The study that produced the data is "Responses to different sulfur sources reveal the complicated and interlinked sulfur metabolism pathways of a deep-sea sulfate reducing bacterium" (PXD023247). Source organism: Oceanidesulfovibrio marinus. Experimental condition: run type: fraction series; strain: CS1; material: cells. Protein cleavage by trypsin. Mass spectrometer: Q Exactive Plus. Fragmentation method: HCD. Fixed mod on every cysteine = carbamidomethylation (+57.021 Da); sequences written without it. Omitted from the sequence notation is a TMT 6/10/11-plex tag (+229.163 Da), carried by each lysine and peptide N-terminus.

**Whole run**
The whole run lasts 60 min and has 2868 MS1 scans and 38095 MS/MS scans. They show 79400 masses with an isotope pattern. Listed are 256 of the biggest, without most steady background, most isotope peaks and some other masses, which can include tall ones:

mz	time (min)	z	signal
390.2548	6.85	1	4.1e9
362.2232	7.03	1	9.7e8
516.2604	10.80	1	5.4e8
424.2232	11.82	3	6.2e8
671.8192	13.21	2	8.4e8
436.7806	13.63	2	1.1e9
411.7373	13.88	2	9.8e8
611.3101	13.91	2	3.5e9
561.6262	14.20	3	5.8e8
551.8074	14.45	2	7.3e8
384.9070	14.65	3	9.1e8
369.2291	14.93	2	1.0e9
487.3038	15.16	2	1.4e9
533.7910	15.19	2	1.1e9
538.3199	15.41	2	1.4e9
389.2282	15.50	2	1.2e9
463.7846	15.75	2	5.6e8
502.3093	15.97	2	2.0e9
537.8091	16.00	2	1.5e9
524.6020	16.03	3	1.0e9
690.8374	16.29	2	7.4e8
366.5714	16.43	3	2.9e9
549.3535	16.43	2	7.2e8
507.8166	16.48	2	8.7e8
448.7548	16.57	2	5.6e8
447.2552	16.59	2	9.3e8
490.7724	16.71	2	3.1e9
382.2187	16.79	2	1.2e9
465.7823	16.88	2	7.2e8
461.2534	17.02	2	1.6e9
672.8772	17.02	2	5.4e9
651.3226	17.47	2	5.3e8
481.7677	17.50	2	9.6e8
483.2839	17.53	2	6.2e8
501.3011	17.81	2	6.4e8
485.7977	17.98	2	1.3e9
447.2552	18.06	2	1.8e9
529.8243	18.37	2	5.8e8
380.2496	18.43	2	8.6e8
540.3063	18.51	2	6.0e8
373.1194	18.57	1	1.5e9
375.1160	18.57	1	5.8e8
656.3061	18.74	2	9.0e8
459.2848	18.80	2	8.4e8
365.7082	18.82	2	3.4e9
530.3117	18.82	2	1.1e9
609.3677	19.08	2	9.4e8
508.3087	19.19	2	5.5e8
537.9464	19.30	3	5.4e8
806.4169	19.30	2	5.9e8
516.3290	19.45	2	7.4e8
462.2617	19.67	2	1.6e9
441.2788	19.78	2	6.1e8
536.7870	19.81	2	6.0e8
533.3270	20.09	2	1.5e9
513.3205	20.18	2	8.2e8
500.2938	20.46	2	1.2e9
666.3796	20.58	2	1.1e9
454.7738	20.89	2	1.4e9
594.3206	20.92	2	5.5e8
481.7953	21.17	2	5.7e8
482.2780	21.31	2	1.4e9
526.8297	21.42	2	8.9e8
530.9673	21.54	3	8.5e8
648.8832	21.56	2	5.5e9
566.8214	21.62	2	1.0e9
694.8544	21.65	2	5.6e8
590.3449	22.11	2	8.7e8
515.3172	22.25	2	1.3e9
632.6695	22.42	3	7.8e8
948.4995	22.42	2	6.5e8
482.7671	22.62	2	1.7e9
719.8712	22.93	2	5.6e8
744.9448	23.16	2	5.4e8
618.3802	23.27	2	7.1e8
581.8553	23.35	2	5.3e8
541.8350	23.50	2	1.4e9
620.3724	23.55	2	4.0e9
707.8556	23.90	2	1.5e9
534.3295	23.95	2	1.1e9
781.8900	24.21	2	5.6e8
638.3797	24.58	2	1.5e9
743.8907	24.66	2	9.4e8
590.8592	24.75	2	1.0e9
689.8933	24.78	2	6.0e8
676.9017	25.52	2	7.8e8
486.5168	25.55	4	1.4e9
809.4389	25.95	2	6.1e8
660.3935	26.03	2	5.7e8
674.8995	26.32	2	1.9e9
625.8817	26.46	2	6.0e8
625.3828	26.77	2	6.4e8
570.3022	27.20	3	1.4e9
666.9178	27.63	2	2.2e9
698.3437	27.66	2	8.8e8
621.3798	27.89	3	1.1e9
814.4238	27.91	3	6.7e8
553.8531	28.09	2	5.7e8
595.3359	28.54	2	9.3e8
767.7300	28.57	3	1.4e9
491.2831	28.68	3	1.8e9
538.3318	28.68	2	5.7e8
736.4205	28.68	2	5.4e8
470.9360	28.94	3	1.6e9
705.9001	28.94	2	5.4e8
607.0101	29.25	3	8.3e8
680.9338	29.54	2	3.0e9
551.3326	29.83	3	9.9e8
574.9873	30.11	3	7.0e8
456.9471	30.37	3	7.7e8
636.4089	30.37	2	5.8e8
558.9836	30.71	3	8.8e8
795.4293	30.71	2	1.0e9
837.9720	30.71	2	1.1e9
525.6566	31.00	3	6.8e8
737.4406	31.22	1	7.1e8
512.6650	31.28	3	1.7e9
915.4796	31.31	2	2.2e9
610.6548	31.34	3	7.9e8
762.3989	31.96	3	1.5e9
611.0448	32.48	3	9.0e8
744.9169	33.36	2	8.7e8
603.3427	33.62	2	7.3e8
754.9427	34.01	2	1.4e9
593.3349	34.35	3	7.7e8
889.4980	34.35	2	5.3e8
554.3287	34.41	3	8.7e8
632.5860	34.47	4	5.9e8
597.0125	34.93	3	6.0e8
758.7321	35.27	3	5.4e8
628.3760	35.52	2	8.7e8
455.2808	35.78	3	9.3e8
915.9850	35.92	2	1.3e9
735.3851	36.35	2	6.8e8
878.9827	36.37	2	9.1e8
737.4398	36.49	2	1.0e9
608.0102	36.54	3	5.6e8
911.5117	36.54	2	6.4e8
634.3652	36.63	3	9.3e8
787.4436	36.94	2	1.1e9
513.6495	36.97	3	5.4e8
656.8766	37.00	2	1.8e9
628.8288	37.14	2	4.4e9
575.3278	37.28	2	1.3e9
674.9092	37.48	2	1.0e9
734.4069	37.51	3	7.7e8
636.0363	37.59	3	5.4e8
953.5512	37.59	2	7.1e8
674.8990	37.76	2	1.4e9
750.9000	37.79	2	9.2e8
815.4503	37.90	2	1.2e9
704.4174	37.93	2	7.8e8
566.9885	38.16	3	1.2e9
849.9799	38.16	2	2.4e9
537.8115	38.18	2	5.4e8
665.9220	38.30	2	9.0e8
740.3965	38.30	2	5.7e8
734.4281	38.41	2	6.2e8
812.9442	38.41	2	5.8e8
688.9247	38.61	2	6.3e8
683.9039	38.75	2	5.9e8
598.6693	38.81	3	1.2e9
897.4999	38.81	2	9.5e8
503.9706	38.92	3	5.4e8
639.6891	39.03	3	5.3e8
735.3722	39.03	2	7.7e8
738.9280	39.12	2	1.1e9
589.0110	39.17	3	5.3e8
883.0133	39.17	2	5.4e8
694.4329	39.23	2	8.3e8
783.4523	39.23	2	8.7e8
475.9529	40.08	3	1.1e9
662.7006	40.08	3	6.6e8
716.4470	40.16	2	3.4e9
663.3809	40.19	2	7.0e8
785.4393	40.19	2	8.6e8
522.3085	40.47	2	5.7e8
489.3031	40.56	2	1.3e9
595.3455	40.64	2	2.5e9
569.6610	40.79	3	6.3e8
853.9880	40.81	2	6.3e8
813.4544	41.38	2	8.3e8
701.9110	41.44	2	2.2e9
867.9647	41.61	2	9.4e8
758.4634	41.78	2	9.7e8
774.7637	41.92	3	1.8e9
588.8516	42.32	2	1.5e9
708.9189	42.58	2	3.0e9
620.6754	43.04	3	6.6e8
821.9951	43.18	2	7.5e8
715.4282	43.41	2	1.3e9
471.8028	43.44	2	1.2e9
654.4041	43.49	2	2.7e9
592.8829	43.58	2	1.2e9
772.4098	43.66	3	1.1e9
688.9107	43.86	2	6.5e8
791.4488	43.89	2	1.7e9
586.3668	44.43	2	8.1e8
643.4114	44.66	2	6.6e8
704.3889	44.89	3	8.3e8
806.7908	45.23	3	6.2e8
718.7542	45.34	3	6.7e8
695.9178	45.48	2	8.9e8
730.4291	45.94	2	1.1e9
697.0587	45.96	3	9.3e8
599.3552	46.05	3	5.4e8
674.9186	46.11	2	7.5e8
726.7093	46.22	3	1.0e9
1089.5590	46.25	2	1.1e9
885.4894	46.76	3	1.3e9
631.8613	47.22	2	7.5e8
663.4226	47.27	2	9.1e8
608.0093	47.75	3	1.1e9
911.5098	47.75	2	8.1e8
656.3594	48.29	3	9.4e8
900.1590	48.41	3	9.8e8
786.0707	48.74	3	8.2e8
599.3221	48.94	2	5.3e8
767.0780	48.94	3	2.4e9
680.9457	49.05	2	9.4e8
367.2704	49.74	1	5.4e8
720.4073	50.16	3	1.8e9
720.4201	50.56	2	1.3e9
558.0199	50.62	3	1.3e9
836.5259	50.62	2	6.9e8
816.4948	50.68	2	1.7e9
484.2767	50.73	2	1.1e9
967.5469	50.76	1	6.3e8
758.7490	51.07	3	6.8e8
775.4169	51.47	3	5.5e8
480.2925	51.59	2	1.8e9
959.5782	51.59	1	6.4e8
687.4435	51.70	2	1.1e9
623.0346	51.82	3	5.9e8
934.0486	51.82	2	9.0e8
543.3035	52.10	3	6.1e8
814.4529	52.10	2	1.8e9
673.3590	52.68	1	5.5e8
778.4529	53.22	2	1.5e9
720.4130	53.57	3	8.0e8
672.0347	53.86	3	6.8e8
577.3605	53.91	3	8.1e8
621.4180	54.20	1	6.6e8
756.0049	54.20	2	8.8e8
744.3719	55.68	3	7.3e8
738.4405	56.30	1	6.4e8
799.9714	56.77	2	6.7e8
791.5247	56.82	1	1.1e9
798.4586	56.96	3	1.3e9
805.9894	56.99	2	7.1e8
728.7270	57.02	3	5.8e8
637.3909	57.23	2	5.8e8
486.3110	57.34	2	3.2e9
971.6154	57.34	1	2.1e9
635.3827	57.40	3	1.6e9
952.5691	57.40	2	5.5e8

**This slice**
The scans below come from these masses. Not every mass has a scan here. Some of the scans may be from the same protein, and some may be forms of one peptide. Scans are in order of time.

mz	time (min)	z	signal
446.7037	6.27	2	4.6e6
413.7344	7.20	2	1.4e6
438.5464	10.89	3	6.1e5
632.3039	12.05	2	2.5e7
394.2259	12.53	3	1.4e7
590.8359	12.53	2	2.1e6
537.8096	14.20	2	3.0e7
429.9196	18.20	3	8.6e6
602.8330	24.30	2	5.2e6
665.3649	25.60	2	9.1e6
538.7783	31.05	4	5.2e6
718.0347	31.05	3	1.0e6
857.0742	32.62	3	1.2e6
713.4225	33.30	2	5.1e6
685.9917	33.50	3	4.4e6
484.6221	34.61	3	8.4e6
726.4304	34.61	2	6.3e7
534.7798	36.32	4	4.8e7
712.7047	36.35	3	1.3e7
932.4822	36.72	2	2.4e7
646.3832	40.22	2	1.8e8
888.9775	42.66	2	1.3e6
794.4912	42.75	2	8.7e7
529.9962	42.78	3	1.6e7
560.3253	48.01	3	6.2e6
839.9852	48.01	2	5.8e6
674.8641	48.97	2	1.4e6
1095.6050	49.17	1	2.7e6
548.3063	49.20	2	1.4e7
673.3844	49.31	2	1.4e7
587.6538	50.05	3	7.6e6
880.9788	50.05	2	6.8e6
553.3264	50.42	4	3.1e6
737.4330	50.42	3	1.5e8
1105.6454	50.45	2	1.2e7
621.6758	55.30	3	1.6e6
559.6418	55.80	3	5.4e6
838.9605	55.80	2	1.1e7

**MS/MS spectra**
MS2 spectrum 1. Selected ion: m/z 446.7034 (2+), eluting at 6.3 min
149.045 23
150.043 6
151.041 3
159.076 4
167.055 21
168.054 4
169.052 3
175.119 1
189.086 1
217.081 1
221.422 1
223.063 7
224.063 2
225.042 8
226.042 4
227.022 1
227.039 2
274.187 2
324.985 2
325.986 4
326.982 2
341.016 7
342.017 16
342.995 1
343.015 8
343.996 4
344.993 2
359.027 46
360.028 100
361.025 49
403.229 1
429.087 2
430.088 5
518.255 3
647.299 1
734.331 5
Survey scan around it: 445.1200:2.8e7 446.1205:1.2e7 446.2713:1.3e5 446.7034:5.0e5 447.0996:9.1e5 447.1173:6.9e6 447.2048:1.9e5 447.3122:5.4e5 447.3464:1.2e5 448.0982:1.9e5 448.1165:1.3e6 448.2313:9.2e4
Suggested sequence: unidentified

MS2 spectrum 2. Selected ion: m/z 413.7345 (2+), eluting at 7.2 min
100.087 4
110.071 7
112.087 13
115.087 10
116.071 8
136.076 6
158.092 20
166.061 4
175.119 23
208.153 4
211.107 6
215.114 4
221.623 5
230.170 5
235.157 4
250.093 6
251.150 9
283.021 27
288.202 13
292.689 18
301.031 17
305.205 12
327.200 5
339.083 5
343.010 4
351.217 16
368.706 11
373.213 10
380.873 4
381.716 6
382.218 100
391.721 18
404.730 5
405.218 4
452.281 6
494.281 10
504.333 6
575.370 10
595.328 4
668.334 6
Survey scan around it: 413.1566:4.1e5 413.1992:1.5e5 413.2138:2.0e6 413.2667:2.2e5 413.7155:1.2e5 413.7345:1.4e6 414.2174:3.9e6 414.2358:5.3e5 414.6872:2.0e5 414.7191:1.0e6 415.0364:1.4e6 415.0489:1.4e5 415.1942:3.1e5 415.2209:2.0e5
Suggested sequence: not identified

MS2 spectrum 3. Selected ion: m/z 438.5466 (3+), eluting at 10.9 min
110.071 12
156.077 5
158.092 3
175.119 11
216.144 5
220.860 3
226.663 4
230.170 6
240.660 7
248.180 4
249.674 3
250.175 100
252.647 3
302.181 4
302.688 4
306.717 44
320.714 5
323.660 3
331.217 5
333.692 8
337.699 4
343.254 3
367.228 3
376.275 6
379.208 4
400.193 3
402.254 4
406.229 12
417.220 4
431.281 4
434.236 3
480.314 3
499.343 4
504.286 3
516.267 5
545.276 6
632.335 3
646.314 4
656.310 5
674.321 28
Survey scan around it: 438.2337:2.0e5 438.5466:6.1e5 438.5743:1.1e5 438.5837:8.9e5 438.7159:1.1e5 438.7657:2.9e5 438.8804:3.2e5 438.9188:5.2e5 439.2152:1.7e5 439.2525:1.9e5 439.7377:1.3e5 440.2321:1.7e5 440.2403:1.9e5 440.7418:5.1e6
Suggested sequence: unknown

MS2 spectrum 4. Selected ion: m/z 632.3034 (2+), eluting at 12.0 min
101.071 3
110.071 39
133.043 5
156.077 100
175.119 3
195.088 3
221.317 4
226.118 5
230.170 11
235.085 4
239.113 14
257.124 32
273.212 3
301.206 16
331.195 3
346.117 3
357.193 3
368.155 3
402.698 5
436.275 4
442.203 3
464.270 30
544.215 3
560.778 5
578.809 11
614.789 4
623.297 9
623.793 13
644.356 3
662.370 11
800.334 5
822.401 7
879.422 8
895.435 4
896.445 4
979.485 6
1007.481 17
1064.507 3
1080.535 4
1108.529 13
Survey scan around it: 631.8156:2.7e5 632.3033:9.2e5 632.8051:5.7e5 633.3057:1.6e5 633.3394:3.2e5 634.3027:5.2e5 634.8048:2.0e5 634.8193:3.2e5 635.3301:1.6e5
Suggested sequence: AYPTCGQTH
Probability correct: 0.99
From: MmgE/PrpD family protein (DQK91_02570, A0A6P1ZNL8)
Ions assigned: y1 156.077 | imm(H) 110.071 | y2 257.124 | b2 464.270 | b7 1007.481 | b1 301.206 | y2-H2O 239.113 | precursor-NH3++ 623.793 | b8 1108.529 | whole tag 230.170 | b4 662.370 | precursor-H2O++ 623.297 | b6 879.422 | b5 822.401 | a7 979.485 | imm(C(cam)) 133.043 | y7 800.334 | a2 436.275 | a8 1080.535 | internal-CGQ 346.117 | y3-NH3 368.155 | y4 442.203 | a1 273.212 | imm(Q) 101.071 | internal-PTCGQ 544.215 | b4-H2O 644.356

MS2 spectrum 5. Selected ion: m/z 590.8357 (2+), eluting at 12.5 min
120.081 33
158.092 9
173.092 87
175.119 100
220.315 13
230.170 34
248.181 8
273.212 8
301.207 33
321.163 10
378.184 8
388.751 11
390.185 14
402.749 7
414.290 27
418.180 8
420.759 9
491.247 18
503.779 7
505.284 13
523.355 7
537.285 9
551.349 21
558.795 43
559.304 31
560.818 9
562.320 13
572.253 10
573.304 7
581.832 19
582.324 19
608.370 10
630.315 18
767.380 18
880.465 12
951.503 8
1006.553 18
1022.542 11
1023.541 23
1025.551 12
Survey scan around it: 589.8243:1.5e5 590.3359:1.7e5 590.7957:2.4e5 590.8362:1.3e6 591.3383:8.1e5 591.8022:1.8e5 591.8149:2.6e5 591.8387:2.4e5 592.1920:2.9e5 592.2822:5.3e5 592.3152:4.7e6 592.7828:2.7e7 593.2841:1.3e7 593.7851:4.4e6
Suggested sequence: ALHGPVSDR
Probability correct: 0.99
From: Flavodoxin family protein (E8L03_19000, A0ABX6NME1)
Ions assigned: y1 175.119 | whole tag 230.170 | b1 301.207 | b2 414.290 | b3 551.349 | precursor-H2O++ 581.832 | precursor-NH3++ 582.324 | y6 630.315 | y7 767.380 | b8 1006.553 | y8 880.465 | b4 608.370 | y1-NH3 158.092 | a1 273.212 | y5 573.304 | b6++ 402.749 | a3 523.355 | b8++ 503.779

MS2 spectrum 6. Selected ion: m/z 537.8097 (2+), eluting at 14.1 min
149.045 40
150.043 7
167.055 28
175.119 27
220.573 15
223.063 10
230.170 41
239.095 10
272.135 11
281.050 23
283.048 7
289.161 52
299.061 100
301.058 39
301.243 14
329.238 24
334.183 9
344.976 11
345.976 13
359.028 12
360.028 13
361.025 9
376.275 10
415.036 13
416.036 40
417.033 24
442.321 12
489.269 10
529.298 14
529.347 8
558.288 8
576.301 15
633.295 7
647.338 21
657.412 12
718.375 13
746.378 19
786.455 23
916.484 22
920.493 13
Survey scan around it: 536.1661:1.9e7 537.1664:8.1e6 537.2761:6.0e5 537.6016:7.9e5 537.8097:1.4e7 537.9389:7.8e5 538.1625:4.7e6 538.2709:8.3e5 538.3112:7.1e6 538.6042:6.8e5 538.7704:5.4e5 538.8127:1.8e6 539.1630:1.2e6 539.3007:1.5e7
Suggested sequence: VLSQENR
Probability correct: 0.99
From: MmgE/PrpD family protein (DQK91_02570, A0A6P1ZNL8)
Ions assigned: y2 289.161 | whole tag 230.170 | y1 175.119 | b1 329.238 | b5 786.455 | y6 746.378 | precursor-NH3++ 529.298 | a1 301.243 | b2 442.321 | b4 657.412 | y2-NH3 272.135 | y5 633.295

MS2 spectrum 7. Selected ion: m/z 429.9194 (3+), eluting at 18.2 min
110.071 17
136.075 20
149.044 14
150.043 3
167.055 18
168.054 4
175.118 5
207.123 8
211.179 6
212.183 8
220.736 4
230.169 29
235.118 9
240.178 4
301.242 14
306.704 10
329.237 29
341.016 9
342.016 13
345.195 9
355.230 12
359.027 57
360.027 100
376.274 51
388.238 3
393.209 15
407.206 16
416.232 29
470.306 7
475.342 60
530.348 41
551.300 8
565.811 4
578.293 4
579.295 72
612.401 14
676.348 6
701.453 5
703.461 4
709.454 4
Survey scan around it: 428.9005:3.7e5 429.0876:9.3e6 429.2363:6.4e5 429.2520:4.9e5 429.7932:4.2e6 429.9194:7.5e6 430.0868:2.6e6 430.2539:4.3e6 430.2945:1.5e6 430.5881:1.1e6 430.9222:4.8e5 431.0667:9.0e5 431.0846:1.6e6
Suggested sequence: DAYPHVK
Probability correct: 0.99
From: Cation transporter (DQK91_01075, A0A6P1ZMJ0)
Ions assigned: b3 579.295 | y2 475.342 | y1 376.274 | whole tag 230.169 | b2 416.232 | imm(Y) 136.075 | imm(H) 110.071 | b5++ 407.206 | y3 612.401 | y4++ 355.230 | y3++ 306.704 | b1 345.195 | internal-PH 235.118 | a3 551.300 | internal-PH-CO 207.123 | b4 676.348 | y4 709.454 | a2 388.238

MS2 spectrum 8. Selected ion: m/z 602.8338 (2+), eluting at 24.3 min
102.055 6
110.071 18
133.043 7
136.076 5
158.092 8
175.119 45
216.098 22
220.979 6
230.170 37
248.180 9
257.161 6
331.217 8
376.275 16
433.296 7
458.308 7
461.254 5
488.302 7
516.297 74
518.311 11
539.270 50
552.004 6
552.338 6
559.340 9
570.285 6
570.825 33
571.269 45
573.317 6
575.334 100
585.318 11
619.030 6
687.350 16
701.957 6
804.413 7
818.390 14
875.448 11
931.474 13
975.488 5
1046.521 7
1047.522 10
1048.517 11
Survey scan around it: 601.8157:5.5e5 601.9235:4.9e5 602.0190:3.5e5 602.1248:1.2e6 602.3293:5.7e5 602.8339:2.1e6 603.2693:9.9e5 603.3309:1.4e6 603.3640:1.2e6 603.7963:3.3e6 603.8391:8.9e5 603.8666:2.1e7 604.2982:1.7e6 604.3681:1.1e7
Suggested sequence: GSSPEMLVR
Probability correct: 0.99
From: Anthranilate synthase component I family protein (DQK91_05025, A0A6P1ZKA9)
Ions assigned: y1 175.119 | whole tag 230.170 | b5 687.350 | b6 818.390 | b7 931.474 | y4 518.311 | y1-NH3 158.092 | y2-NH3 257.161 | imm(E) 102.055 | b3 461.254

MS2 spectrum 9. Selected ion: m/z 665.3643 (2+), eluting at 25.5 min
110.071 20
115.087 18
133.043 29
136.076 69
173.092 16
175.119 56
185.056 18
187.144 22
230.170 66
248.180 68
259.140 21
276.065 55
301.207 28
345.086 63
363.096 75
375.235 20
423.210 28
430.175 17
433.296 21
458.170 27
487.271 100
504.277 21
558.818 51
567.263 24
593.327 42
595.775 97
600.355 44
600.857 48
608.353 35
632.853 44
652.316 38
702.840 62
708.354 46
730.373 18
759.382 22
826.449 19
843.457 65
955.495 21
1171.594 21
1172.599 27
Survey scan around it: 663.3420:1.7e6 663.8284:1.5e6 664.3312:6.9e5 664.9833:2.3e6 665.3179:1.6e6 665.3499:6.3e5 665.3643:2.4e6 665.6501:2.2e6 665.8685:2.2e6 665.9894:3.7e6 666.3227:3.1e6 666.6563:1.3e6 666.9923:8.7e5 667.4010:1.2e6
Suggested sequence: AADLPEEVTR
Probability correct: 0.99
From: MmgE/PrpD family protein (DQK91_02570, A0A6P1ZNL8)
Ions assigned: b3 487.271 | whole tag 230.170 | y7 843.457 | y1 175.119 | b4 600.355 | b1 301.207 | y4 504.277 | y2-NH3 259.140 | b7 955.495 | y3 375.235 | b6 826.449 | y6 730.373

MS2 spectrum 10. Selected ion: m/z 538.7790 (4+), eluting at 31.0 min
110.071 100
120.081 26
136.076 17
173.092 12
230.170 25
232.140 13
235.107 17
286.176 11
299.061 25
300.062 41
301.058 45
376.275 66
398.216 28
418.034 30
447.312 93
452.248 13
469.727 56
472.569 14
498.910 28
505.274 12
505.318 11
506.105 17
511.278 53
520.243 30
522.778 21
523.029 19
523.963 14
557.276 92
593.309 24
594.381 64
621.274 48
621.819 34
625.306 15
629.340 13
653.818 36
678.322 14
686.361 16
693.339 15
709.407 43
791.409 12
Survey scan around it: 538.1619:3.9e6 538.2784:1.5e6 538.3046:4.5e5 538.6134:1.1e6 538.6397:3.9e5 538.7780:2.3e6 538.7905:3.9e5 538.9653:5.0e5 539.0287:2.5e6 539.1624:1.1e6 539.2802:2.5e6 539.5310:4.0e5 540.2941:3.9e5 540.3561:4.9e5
Suggested sequence: M[Oxidation]EDLRPFDGHDFAK
Probability correct: 0.99
From: Signal recognition particle receptor FtsY (ftsY, A0ABX6NIW8)
Ions assigned: imm(H) 110.071 | y2 447.312 | b3-CH4SO 557.276 | y1 376.275 | y3 594.381 | y11+++ 511.278 | b3 621.274 | y4 709.407 | b9++ 653.818 | b11+++ 520.243 | imm(F) 120.081 | whole tag 230.170 | precursor-CH4SO++++ 522.778 | precursor-CH4SO++++ isotope 523.029 | b8++ 625.306 | y6++ 452.248

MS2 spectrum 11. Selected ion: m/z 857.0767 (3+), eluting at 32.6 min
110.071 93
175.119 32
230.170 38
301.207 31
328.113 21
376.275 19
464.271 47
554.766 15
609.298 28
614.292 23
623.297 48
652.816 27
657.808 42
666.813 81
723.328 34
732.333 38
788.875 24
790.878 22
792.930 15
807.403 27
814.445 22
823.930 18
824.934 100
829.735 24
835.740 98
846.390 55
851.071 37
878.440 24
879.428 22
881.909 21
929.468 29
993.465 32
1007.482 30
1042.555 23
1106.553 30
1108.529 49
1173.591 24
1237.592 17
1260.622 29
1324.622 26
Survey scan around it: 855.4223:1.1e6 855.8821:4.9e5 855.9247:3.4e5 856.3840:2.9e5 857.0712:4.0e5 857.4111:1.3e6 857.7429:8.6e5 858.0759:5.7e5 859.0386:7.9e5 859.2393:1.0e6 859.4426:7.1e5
Against scan 4, this peptide measures about 1305.62 Da heavier. The peaks in common include that scan's b1, b2, b6, b7 and b8.
Suggested sequence: AYPTCGQTHSMLDATAAIM[Oxidation]ER
Probability correct: 0.99
From: MmgE/PrpD family protein (DQK91_02570, A0A6P1ZNL8)
Ions assigned: precursor-CH4SO+++ 835.740 | imm(H) 110.071 | b10++ 666.813 | b13++ 846.390 | b8 1108.529 | b9++ 623.297 | b2 464.271 | b10-H2O++ 657.808 | whole tag 230.170 | b11++ 732.333 | precursor-H2O+++ 851.071 | b11-H2O++ 723.328 | y9 993.465 | y1 175.119 | b1 301.207 | b7 1007.482 | y10 1106.553 | y9-CH4SO 929.468 | y12-CH4SO 1260.622 | y7 807.403 | y12 1324.622 | y11-CH4SO 1173.591 | b12++ 788.875 | y8 878.440 | y10-CH4SO 1042.555 | b9-H2O++ 614.292 | b6 879.428 | y8-CH4SO 814.445 | b14++ 881.909 | y11 1237.592

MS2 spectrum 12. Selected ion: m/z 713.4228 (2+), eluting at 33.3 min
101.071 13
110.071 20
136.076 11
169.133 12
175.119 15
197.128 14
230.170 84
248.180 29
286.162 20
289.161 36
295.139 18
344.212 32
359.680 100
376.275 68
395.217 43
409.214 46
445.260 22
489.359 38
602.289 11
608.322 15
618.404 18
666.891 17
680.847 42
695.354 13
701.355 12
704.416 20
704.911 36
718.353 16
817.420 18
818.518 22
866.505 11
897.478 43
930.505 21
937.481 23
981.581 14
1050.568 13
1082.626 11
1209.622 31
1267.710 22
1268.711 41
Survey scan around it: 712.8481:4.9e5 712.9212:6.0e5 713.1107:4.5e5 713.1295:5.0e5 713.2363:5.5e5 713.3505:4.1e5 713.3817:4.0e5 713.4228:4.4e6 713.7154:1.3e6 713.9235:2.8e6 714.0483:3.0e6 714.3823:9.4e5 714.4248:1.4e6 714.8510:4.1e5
Suggested sequence: NTYSIEIK
Probability correct: 0.99
From: Anti-sigma factor antagonist (E8L03_17965, A0ABX6NM39)
Ions assigned: whole tag 230.170 | y1 376.275 | y2 489.359 | precursor-NH3++ 704.911 | b1 344.212 | b6 937.481 | y5 818.518 | b2 445.260 | precursor-H2O++ 704.416 | y3 618.404 | b3 608.322 | y6 981.581 | b7 1050.568 | b4 695.354 | y7 1082.626 | imm(Y) 136.076

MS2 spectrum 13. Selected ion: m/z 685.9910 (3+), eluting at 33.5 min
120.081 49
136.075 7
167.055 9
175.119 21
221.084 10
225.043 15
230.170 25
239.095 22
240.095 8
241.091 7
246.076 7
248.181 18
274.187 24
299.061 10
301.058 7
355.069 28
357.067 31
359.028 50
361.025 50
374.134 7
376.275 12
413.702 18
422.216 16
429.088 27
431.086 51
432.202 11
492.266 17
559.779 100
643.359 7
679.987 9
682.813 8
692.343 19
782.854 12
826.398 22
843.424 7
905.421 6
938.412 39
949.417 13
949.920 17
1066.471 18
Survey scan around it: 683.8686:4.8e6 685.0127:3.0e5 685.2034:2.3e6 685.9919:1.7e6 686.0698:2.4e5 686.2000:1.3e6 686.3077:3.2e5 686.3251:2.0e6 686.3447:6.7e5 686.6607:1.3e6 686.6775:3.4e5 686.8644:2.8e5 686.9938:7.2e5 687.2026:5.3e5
Suggested sequence: FDAEMDAGFPASRPCR
Probability correct: 0.90
From: MmgE/PrpD family protein (DQK91_02570, A0A6P1ZNL8)
Ions assigned: y10++ 559.779 | imm(F) 120.081 | b6 938.412 | whole tag 230.170 | y7-NH3 826.398 | y1 175.119 | b4 692.343 | y7-NH3++ 413.702 | b8 1066.471 | b2 492.266 | y7++ 422.216 | y14++ 782.854 | y3 432.202 | precursor-H2O+++ 679.987 | y12++ 682.813 | y7 843.424

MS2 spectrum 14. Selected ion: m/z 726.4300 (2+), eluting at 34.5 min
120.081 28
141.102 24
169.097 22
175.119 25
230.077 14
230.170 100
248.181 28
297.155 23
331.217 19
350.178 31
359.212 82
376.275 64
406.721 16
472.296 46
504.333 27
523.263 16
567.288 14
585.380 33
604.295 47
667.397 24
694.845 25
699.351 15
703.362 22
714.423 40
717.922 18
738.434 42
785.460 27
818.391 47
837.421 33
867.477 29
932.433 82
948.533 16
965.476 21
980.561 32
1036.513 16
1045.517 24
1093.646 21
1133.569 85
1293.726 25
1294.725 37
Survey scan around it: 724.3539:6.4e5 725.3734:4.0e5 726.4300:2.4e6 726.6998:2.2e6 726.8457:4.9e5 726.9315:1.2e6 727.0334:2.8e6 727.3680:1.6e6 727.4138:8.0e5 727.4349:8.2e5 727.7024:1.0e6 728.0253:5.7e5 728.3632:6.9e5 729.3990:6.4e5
Suggested sequence: EILEAYQK
Probability correct: 0.99
From: endopeptidase La (DQK91_03750, A0A6P1ZN64)
Ions assigned: whole tag 230.170 | b1 359.212 | y1 376.275 | b2 472.296 | y4 738.434 | b4 714.423 | b3 585.380 | y6 980.561 | y5 867.477 | b5 785.460 | y2 504.333 | y3 667.397 | y7 1093.646 | a1 331.217 | precursor-NH3++ 717.922
Probably co-isolated: EMNVDNLPAQSNTFVNR [z=3] - y1 175.119 | b3 604.295 | b4 703.362 | b5 818.391 | y7 837.421 | b6 932.433 | y8 965.476 | y9 1036.513 | b7 1045.517 | y10 1133.569

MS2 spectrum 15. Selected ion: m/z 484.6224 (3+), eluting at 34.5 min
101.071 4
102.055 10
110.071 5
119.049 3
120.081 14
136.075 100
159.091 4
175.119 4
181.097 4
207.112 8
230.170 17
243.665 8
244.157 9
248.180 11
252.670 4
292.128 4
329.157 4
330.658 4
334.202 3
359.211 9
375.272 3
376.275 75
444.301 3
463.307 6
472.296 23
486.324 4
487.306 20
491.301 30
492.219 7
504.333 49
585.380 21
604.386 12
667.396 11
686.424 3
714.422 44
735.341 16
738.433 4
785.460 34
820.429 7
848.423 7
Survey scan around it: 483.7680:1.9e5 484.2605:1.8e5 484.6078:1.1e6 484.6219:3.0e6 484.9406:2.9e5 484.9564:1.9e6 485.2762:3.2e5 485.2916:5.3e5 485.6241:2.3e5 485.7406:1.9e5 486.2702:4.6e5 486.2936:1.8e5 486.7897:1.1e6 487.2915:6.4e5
The same neutral mass as scan 14, in a different charge state and at about the same time. The peaks in common include that scan's b2, b3, b4, b5, y1, y2, y3 and y4.
Suggested sequence: EILEAYQK
Probability correct: 0.99
From: endopeptidase La (DQK91_03750, A0A6P1ZN64)
Ions assigned: imm(Y) 136.075 | y1 376.275 | y2 504.333 | b4 714.422 | b5 785.460 | b2 472.296 | b3 585.380 | y2-NH3 487.306 | whole tag 230.170 | y3 667.396 | imm(E) 102.055 | b1 359.211 | y2-NH3++ 244.157 | imm(Q) 101.071 | y2-H2O 486.324 | internal-YQ 292.128 | y4 738.433 | y2++ 252.670 | a4 686.424 | a2 444.301 | y3++ 334.202

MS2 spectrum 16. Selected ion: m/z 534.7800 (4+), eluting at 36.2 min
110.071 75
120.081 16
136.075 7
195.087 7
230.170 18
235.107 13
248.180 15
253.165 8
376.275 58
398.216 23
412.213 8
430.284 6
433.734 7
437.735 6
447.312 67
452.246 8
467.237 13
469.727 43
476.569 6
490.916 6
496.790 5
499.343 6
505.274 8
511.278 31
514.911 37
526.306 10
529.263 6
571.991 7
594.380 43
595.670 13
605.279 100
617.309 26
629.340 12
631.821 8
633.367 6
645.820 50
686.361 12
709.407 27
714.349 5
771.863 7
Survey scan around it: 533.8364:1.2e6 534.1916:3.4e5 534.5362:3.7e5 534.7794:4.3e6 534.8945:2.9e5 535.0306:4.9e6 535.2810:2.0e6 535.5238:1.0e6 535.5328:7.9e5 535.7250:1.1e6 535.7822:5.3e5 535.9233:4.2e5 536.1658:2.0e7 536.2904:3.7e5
Relative to scan 10, the neutral mass is about 16.00 Da lighter. Shared peaks include that scan's y1, y2, y3, y4, y6++ and y11+++. Moved by the same mass, divided by the ion's charge: that scan's b3 to 605.279, b8++ to 617.309, b9++ to 645.820, b11+++ to 514.911.
Suggested sequence: MEDLRPFDGHDFAK
Probability correct: 0.99
From: Signal recognition particle receptor FtsY (ftsY, A0ABX6NIW8)
Ions assigned: b3 605.279 | imm(H) 110.071 | y2 447.312 | y1 376.275 | b9++ 645.820 | y3 594.380 | b11+++ 514.911 | y11+++ 511.278 | y4 709.407 | b8++ 617.309 | whole tag 230.170 | imm(F) 120.081 | y6++ 452.246 | y9++ 631.821 | b11++ 771.863 | internal-GH 195.087 | b10+++ 476.569 | b5++ 437.735 | y2-NH3 430.284 | b10++ 714.349

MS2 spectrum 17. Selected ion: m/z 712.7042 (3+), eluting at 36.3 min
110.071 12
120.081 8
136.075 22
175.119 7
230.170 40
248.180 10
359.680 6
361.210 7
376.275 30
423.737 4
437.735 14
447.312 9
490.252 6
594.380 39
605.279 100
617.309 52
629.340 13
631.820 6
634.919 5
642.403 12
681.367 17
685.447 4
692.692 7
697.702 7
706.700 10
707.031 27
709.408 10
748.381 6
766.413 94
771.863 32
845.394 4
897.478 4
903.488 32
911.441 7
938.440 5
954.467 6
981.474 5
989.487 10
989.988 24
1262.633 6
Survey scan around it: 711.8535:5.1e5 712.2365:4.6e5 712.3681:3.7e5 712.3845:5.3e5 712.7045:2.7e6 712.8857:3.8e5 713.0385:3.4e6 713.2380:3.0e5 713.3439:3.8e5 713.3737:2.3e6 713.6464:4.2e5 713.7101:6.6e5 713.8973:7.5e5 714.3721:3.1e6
The same neutral mass as scan 16, in a different charge state and at about the same time. The peaks in common include scan 16's b5++, b8++, b11++, y1, y2, y3, y4 and y9++.
Suggested sequence: MEDLRPFDGHDFAK
Probability correct: 0.99
From: Signal recognition particle receptor FtsY (ftsY, A0ABX6NIW8)
Ions assigned: b3 605.279 | y11++ 766.413 | b8++ 617.309 | whole tag 230.170 | y3 594.380 | b11++ 771.863 | y6 903.488 | y1 376.275 | precursor-NH3+++ 707.031 | b5++ 437.735 | imm(H) 110.071 | y4 709.408 | precursor-H2O+++ 706.700 | y2 447.312 | imm(F) 120.081 | b1 361.210 | b2 490.252 | y9++ 631.820 | y9 1262.633 | y5++ 423.737 | b12++ 845.394

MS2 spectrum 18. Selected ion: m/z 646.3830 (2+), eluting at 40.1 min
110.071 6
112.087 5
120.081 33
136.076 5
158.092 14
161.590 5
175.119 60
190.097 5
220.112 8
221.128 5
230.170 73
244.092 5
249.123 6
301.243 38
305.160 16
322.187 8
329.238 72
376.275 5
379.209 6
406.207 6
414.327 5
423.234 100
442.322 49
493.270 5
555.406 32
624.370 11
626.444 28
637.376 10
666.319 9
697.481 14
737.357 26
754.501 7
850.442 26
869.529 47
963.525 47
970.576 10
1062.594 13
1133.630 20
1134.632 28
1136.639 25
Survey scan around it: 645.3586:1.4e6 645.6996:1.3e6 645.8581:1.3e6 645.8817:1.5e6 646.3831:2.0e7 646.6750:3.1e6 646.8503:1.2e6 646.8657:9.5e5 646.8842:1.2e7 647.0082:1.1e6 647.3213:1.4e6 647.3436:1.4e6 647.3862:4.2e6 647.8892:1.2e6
Suggested sequence: VLIAAGDTFR
Probability correct: 0.99
From: Signal recognition particle receptor FtsY (ftsY, A0ABX6NIW8)
Ions assigned: y3 423.234 | whole tag 230.170 | b1 329.238 | y1 175.119 | b2 442.322 | b7 869.529 | y9 963.525 | a1 301.243 | imm(F) 120.081 | b3 555.406 | b4 626.444 | y7 737.357 | y8 850.442 | y2-NH3 305.160 | b5 697.481 | y1-NH3 158.092 | precursor-H2O++ 637.376 | b8 970.576 | y6 666.319 | y2 322.187 | b6 754.501 | internal-TF 249.123 | y3-NH3 406.207 | a2 414.327 | internal-TF-CO 221.128 | imm(R-NH3) 112.087 | internal-AGD 244.092

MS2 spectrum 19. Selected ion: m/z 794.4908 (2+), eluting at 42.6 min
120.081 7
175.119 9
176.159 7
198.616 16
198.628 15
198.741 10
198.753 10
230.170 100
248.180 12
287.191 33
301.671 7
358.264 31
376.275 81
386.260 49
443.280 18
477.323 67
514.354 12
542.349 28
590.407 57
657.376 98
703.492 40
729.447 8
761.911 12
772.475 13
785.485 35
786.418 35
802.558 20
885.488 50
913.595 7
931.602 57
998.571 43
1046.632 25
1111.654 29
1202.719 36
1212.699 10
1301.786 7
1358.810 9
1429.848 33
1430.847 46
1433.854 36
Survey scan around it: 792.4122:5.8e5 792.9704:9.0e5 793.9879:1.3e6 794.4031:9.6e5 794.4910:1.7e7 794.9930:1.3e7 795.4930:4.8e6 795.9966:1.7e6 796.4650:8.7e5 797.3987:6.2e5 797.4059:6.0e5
Suggested sequence: GVGVDEVILTK
Probability correct: 0.99
From: Signal recognition particle receptor FtsY (ftsY, A0ABX6NIW8)
Ions assigned: whole tag 230.170 | b5 657.376 | y1 376.275 | y2 477.323 | y6 931.602 | y3 590.407 | b7 885.488 | b2 386.260 | b8 998.571 | y4 703.492 | y9 1202.719 | precursor-H2O++ 785.485 | b6 786.418 | b1 287.191 | a2 358.264 | b9 1111.654 | b4 542.349 | y7 1046.632 | y5 802.558 | b3 443.280 | a4 514.354 | b10 1212.699 | y10 1301.786 | y6-H2O 913.595

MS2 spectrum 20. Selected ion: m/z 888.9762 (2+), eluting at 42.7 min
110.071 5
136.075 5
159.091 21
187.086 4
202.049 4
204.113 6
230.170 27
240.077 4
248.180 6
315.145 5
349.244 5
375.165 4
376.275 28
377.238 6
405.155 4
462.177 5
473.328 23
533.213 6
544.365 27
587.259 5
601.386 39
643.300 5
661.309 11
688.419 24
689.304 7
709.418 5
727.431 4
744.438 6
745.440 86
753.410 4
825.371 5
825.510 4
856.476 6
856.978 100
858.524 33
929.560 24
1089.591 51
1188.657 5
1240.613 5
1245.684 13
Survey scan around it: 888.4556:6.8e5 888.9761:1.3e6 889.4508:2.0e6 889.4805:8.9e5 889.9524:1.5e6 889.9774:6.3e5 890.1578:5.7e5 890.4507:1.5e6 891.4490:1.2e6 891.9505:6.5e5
Suggested sequence: FGYGVAGM[Oxidation]FEPK
Probability correct: 0.50
From: Anthranilate synthase component I family protein (DQK91_05025, A0A6P1ZKA9), if the peptide is right
Ions assigned: precursor-CH4SO++ 856.978 | y1 376.275 | whole tag 230.170 | y2 473.328 | b1 377.238 | imm(Y) 136.075 | a1 349.244 | b10-CH4SO 1240.613 | b5 753.410

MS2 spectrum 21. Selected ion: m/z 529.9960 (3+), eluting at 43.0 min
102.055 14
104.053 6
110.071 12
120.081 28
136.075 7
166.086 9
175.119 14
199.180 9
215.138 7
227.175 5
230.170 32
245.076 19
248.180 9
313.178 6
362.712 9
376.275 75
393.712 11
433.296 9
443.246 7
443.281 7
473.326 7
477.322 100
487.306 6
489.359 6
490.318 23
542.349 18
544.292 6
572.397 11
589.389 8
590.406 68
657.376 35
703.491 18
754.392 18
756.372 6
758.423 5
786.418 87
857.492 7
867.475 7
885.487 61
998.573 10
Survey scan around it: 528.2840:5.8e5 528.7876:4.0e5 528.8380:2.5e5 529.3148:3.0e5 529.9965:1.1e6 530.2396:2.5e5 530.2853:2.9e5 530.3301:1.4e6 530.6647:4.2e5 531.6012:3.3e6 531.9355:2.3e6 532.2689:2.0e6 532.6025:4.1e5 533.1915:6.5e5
The same neutral mass as scan 19, in a different charge state and at about the same time. Shared peaks include scan 19's b5, b6, b7, b8, y1, y2, y3 and y4.
Suggested sequence: GVGVDEVILTK
Probability correct: 0.99
From: Signal recognition particle receptor FtsY (ftsY, A0ABX6NIW8)
Ions assigned: y2 477.322 | b6 786.418 | y1 376.275 | y3 590.406 | b7 885.487 | b5 657.376 | whole tag 230.170 | internal-DE 245.076 | b4 542.349 | y4 703.491 | imm(E) 102.055 | y3-H2O 572.397 | b8 998.573 | internal-IL-CO 199.180 | b7-H2O 867.475 | a7 857.492 | b3 443.281 | internal-LT 215.138 | a6 758.423 | internal-IL 227.175

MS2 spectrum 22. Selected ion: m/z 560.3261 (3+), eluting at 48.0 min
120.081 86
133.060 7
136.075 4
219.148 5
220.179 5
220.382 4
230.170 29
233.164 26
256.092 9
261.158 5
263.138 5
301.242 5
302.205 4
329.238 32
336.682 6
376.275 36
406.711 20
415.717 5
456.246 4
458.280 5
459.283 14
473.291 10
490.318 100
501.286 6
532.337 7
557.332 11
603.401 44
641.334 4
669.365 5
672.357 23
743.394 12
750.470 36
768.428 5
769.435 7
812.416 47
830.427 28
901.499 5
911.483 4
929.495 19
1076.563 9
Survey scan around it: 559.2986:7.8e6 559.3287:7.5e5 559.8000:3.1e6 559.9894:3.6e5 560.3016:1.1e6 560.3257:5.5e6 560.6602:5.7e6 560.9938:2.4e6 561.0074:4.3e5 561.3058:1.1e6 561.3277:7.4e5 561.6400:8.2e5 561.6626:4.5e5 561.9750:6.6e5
Suggested sequence: VPMDASVFINK
Probability correct: 0.99
From: ABC transporter substrate-binding protein (E8L03_02155, A0ABX6NB33)
Ions assigned: y2 490.318 | imm(F) 120.081 | b6-H2O 812.416 | y3 603.401 | y1 376.275 | y4 750.470 | b1 329.238 | whole tag 230.170 | b6 830.427 | internal-FI-CO 233.164 | b4 672.357 | b7 929.495 | b5 743.394 | b3 557.332 | y2-NH3 473.291 | b8 1076.563 | internal-FI 261.158 | a7 901.499 | a1 301.242 | y3++ 302.205 | b7-H2O 911.483

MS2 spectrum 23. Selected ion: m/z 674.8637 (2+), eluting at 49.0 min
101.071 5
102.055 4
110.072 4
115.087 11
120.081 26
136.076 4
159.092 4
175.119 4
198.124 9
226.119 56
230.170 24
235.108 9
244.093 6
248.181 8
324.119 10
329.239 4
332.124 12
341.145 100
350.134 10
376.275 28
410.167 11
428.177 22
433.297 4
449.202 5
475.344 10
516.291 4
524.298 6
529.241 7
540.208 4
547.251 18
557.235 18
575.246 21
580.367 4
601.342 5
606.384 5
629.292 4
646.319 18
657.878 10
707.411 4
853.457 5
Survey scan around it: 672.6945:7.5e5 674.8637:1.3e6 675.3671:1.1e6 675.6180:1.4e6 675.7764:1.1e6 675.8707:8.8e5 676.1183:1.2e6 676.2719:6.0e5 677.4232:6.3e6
Suggested sequence: unassigned

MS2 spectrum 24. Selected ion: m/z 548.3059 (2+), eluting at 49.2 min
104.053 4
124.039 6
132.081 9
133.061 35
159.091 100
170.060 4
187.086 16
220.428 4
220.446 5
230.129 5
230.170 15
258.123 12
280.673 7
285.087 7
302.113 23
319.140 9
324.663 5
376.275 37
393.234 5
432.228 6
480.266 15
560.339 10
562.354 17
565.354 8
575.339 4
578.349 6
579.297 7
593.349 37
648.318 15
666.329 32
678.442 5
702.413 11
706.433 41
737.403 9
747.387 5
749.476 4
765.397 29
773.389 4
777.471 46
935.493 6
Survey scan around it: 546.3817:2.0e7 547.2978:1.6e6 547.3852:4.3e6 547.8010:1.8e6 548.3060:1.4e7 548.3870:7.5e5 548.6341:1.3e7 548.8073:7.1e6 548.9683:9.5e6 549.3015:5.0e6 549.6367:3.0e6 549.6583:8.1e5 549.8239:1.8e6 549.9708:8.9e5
Suggested sequence: YSIIAWN
Probability correct: 0.99
From: Anthranilate synthase component I family protein (DQK91_05025, A0A6P1ZKA9)
Ions assigned: imm(W) 159.091 | b5 777.471 | b4 706.433 | b3 593.349 | y1 133.061 | y2-NH3 302.113 | whole tag 230.170 | b2 480.266 | internal-AW 258.123 | y2 319.140 | a3 565.354 | internal-AW-CO 230.129 | b1 393.234 | a4 678.442 | b3-H2O 575.339 | a5 749.476

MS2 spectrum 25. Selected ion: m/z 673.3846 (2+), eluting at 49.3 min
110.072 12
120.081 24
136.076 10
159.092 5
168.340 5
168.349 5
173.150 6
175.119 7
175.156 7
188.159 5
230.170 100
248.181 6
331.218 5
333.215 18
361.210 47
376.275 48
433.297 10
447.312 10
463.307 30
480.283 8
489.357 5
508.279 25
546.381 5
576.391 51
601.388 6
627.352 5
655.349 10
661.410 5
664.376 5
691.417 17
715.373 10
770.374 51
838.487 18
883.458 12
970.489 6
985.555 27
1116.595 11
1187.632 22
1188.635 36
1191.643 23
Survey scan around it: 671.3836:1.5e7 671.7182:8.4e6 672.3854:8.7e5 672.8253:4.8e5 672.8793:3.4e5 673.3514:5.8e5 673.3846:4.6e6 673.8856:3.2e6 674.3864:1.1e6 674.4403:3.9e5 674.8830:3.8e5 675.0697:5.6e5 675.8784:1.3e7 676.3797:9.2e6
Suggested sequence: MFFDISK
Probability correct: 0.99
From: Cupin domain-containing protein (DQK91_10375, A0A6P1ZFU3)
Ions assigned: whole tag 230.170 | b4 770.374 | y3 576.391 | y1 376.275 | b1 361.210 | y2 463.307 | y6 985.555 | b2 508.279 | imm(F) 120.081 | a1 333.215 | y5 838.487 | y4 691.417 | b5 883.458 | b3 655.349 | a2 480.283 | b6 970.489 | a3 627.352 | precursor-H2O++ 664.376

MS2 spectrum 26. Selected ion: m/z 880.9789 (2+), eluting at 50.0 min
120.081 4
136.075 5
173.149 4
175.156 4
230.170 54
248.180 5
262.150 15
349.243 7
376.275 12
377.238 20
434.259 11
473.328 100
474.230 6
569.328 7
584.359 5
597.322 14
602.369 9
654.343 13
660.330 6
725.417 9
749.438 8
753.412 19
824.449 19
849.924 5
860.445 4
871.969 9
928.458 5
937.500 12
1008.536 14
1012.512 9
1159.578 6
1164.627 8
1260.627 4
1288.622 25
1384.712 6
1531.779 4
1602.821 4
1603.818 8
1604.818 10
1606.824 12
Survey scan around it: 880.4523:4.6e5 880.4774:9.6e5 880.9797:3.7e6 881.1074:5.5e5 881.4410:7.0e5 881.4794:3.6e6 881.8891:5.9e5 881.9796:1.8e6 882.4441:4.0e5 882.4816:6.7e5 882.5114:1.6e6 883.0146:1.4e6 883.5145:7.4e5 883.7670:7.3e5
Suggested sequence: FGYGVAGMFEPK
Probability correct: 0.99
From: Anthranilate synthase component I family protein (DQK91_05025, A0A6P1ZKA9)
Ions assigned: y2 473.328 | whole tag 230.170 | b10 1288.622 | b1 377.238 | b5 753.412 | b6 824.449 | b3 597.322 | y7 1008.536 | b4 654.343 | y1 376.275 | y6 937.500 | b2 434.259 | b8 1012.512 | y3 602.369 | a5 725.417 | precursor-H2O++ 871.969 | y4 749.438 | y9 1164.627 | a1 349.243 | a3 569.328 | b9 1159.578 | y11 1384.712 | imm(Y) 136.075 | y3-H2O 584.359 | imm(F) 120.081 | a10 1260.627

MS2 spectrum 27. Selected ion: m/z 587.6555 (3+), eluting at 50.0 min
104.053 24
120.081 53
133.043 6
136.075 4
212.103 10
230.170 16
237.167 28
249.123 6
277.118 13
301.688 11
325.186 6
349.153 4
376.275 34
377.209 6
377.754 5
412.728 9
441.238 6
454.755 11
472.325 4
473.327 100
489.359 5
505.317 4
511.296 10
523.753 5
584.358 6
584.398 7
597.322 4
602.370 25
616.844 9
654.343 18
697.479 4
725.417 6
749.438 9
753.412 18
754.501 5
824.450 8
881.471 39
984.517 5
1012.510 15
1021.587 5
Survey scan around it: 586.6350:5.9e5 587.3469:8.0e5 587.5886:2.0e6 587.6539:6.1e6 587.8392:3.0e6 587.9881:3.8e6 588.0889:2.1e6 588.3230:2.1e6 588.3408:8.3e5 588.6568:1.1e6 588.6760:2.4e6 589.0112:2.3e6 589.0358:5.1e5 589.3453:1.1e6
Same neutral mass as scan 26, in a different charge state and at about the same time. Recurring here: scan 26's b4, b5, b6, b8, y1, y2, y3 and y4.
Suggested sequence: FGYGVAGMFEPK
Probability correct: 0.99
From: Anthranilate synthase component I family protein (DQK91_05025, A0A6P1ZKA9)
Ions assigned: y2 473.327 | imm(F) 120.081 | b7 881.471 | y1 376.275 | y2++ 237.167 | y3 602.370 | imm(M) 104.053 | b5 753.412 | b4 654.343 | whole tag 230.170 | b8 1012.510 | internal-FE 277.118 | y3++ 301.688 | y4 749.438 | b6 824.450 | internal-FE-CO 249.123 | y3-H2O 584.358 | a5 725.417 | a8 984.517 | b3 597.322 | imm(Y) 136.075

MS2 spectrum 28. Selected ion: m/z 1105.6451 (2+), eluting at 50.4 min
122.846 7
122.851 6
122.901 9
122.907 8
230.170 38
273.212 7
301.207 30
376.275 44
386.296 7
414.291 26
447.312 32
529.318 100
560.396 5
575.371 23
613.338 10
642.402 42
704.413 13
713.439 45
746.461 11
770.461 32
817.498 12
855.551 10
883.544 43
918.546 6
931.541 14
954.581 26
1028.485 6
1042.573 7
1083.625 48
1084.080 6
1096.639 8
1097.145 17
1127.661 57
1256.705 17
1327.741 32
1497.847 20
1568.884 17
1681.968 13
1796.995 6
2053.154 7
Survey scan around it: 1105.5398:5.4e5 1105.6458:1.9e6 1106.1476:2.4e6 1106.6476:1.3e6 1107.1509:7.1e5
Suggested sequence: AIDIAGIAEPVNLEQAK
Probability correct: 0.99
From: MmgE/PrpD family protein (DQK91_02570, A0A6P1ZNL8)
Ions assigned: b3 529.318 | y8 1127.661 | b9 1083.625 | b5 713.439 | y1 376.275 | b7 883.544 | b4 642.402 | whole tag 230.170 | b6 770.461 | y10 1327.741 | y2 447.312 | b1 301.207 | b2 414.291 | b8 954.581 | y3 575.371 | y12 1497.847 | y9 1256.705 | precursor-H2O++ isotope 1097.145 | y13 1568.884 | y6 931.541 | y4 704.413 | y14 1681.968 | y5 817.498 | a7 855.551 | precursor-H2O++ 1096.639 | a2 386.296 | a1 273.212 | y15 1796.995

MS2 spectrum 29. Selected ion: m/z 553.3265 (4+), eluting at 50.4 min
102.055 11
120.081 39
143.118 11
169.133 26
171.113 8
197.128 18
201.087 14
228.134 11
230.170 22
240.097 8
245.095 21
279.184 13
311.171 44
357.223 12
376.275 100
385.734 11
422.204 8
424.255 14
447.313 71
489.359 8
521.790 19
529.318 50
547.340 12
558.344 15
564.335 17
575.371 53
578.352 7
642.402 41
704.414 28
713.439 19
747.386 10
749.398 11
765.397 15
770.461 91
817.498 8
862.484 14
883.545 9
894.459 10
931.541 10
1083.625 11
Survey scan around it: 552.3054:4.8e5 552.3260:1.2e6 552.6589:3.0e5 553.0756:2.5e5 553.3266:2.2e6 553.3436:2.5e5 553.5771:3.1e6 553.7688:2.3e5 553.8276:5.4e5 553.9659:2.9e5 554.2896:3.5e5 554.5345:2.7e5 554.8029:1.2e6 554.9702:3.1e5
The same neutral mass as scan 28, at another charge and at about the same time. The peaks in common include scan 28's b7, b9, y1, y2, y3, y4, y5 and y6.
Suggested sequence: AIDIAGIAEPVNLEQAK
Probability correct: 0.99
From: MmgE/PrpD family protein (DQK91_02570, A0A6P1ZNL8)
Ions assigned: y1 376.275 | b6 770.461 | y2 447.313 | y3 575.371 | b3 529.318 | internal-PVN 311.171 | b4 642.402 | y4 704.414 | internal-PV-CO 169.133 | whole tag 230.170 | b5 713.439 | internal-PV 197.128 | y8++ 564.335 | y3-NH3 558.344 | internal-AE 201.087 | internal-PVNL 424.255 | b9 1083.625 | imm(E) 102.055 | internal-NL 228.134 | internal-GI-CO 143.118 | y6 931.541 | b7 883.545 | internal-GI 171.113 | y5 817.498

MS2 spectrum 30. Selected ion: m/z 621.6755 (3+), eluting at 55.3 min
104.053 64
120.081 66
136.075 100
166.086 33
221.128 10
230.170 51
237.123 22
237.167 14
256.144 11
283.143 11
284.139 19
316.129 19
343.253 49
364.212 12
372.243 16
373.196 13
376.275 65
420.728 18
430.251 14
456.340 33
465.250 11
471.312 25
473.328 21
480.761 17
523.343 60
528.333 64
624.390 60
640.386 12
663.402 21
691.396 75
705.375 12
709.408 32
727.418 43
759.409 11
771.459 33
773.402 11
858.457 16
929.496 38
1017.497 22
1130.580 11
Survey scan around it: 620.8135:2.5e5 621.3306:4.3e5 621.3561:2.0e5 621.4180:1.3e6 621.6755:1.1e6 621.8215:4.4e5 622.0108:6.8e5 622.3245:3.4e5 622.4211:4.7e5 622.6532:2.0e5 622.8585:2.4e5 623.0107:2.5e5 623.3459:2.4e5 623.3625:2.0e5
Suggested sequence: EAPLSMAYFTFK
Probability correct: 0.99
From: Cupin domain-containing protein (DQK91_10375, A0A6P1ZFU3)
Ions assigned: imm(Y) 136.075 | imm(F) 120.081 | y1 376.275 | imm(M) 104.053 | y3 624.390 | y2 523.343 | whole tag 230.170 | b5 727.418 | b7 929.496 | y4 771.459 | b5-H2O 709.408 | b6 858.457 | b2 430.251 | b4 640.386

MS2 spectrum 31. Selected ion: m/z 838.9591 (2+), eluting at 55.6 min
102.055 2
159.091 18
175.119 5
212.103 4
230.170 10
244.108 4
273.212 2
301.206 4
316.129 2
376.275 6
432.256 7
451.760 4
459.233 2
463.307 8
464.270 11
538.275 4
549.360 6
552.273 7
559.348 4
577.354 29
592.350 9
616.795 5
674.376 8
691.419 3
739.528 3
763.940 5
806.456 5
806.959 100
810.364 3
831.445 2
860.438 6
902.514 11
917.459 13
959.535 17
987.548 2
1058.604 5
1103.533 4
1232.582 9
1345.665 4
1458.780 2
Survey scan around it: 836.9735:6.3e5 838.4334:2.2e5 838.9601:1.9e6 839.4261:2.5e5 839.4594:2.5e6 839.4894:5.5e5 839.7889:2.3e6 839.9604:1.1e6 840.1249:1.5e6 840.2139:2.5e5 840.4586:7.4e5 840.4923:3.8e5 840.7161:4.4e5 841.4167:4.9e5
Suggested sequence: AM[Oxidation]EIIAELEGLSR
Probability correct: 0.90
From: Anthranilate synthase component I family protein (DQK91_05025, A0A6P1ZKA9)
Ions assigned: precursor-CH4SO++ 806.959 | whole tag 230.170 | y6 674.376 | y4 432.256 | y1 175.119 | b1 301.206 | y9 987.548 | a1 273.212 | imm(E) 102.055

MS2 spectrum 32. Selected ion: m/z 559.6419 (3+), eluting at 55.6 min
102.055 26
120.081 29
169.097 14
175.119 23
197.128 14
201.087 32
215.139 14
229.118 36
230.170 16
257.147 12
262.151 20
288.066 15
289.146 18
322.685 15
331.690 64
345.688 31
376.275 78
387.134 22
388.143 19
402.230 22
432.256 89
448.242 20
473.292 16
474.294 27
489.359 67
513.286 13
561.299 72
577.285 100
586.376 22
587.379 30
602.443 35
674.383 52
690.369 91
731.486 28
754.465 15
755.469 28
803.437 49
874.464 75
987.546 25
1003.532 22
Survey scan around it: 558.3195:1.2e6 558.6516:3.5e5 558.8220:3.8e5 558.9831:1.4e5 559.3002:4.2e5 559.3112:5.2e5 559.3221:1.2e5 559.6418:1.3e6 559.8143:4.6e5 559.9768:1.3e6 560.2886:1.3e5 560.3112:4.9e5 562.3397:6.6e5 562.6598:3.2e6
Same neutral mass as scan 31, at another charge and at about the same time. Shared peaks include scan 31's y1, y4, y6 and y9.
Suggested sequence: AM[Oxidation]EIIAELEGLSR
Probability correct: 0.99
From: Anthranilate synthase component I family protein (DQK91_05025, A0A6P1ZKA9)
Ions assigned: b3 577.285 | b4 690.369 | y4 432.256 | y8 874.464 | y5 561.299 | y6 674.383 | internal-AE 201.087 | imm(E) 102.055 | y9 987.546 | y1 175.119 | b7 1003.532 | b2 448.242 | y2 262.151 | whole tag 230.170 | b3-CH4SO 513.286

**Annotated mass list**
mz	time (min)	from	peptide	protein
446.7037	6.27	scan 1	no label	-
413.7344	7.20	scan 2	no label	-
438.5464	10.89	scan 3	no label	-
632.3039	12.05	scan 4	AYPTCGQTH	MmgE/PrpD family protein (A0A6P1ZNL8)
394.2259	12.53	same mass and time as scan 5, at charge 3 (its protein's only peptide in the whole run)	ALHGPVSDR	Flavodoxin family protein (A0ABX6NME1) (rests on one peptide)
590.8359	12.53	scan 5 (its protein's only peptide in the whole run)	ALHGPVSDR	Flavodoxin family protein (A0ABX6NME1) (rests on one peptide)
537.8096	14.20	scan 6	VLSQENR	MmgE/PrpD family protein (A0A6P1ZNL8)
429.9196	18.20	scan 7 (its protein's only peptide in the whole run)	DAYPHVK	Cation transporter (A0A6P1ZMJ0) (rests on one peptide)
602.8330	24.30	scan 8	GSSPEMLVR	Anthranilate synthase component I family protein (A0A6P1ZKA9)
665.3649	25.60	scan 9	AADLPEEVTR	MmgE/PrpD family protein (A0A6P1ZNL8)
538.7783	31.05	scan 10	M[Oxidation]EDLRPFDGHDFAK	ftsY
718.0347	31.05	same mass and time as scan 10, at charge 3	M[Oxidation]EDLRPFDGHDFAK	ftsY
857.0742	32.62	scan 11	AYPTCGQTHSMLDATAAIM[Oxidation]ER	MmgE/PrpD family protein (A0A6P1ZNL8)
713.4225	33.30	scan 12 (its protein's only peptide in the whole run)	NTYSIEIK	Anti-sigma factor antagonist (A0ABX6NM39) (rests on one peptide)
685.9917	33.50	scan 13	FDAEMDAGFPASRPCR	MmgE/PrpD family protein (A0A6P1ZNL8)
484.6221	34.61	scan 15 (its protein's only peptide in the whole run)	EILEAYQK	endopeptidase La (A0A6P1ZN64) (rests on one peptide)
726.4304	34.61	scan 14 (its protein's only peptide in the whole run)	EILEAYQK	endopeptidase La (A0A6P1ZN64) (rests on one peptide)
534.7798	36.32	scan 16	MEDLRPFDGHDFAK	ftsY
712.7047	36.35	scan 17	MEDLRPFDGHDFAK	ftsY
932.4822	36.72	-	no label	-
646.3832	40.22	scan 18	VLIAAGDTFR	ftsY
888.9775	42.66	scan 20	FGYGVAGM[Oxidation]FEPK (uncertain)	Anthranilate synthase component I family protein (A0A6P1ZKA9), if the peptide is right
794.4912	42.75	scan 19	GVGVDEVILTK	ftsY
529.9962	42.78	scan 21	GVGVDEVILTK	ftsY
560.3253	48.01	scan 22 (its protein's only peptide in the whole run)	VPMDASVFINK	ABC transporter substrate-binding protein (A0ABX6NB33) (rests on one peptide)
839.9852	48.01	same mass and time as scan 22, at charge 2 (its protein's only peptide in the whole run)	VPMDASVFINK	ABC transporter substrate-binding protein (A0ABX6NB33) (rests on one peptide)
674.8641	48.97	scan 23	no label	-
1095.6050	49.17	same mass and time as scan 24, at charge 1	YSIIAWN	Anthranilate synthase component I family protein (A0A6P1ZKA9)
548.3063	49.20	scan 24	YSIIAWN	Anthranilate synthase component I family protein (A0A6P1ZKA9)
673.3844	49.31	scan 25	MFFDISK	Cupin domain-containing protein (A0A6P1ZFU3)
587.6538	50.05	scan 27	FGYGVAGMFEPK	Anthranilate synthase component I family protein (A0A6P1ZKA9)
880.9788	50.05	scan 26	FGYGVAGMFEPK	Anthranilate synthase component I family protein (A0A6P1ZKA9)
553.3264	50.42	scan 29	AIDIAGIAEPVNLEQAK	MmgE/PrpD family protein (A0A6P1ZNL8)
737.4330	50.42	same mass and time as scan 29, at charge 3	AIDIAGIAEPVNLEQAK	MmgE/PrpD family protein (A0A6P1ZNL8)
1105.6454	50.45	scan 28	AIDIAGIAEPVNLEQAK	MmgE/PrpD family protein (A0A6P1ZNL8)
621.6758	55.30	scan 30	EAPLSMAYFTFK	Cupin domain-containing protein (A0A6P1ZFU3)
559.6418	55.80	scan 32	AM[Oxidation]EIIAELEGLSR	Anthranilate synthase component I family protein (A0A6P1ZKA9)
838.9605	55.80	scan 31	AM[Oxidation]EIIAELEGLSR	Anthranilate synthase component I family protein (A0A6P1ZKA9)

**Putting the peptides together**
- Scans 4, 6, 9, 11, 13, 28 and 29: 6 peptides of MmgE/PrpD family protein (DQK91_02570, A0A6P1ZNL8). These scans cover residues 18-27, 269-289, 308-324, 366-381 and 391-397 of its 455 residues.
- Scans 8, 24, 26, 27, 31 and 32: 4 peptides of Anthranilate synthase component I family protein (DQK91_05025, A0A6P1ZKA9). These scans cover residues 48-54, 119-130, 260-268 and 381-393 of its 472 residues. Scan 20 may belong here too.
- Scans 10, 16, 17, 18, 19 and 21: 3 peptides of Signal recognition particle receptor FtsY (ftsY, A0ABX6NIW8). These scans cover residues 319-328, 432-442 and 472-485 of its 489 residues.
- Scans 25 and 30: 2 peptides of Cupin domain-containing protein (DQK91_10375, A0A6P1ZFU3). These scans cover residues 1-7 and 32-43 of its 124 residues.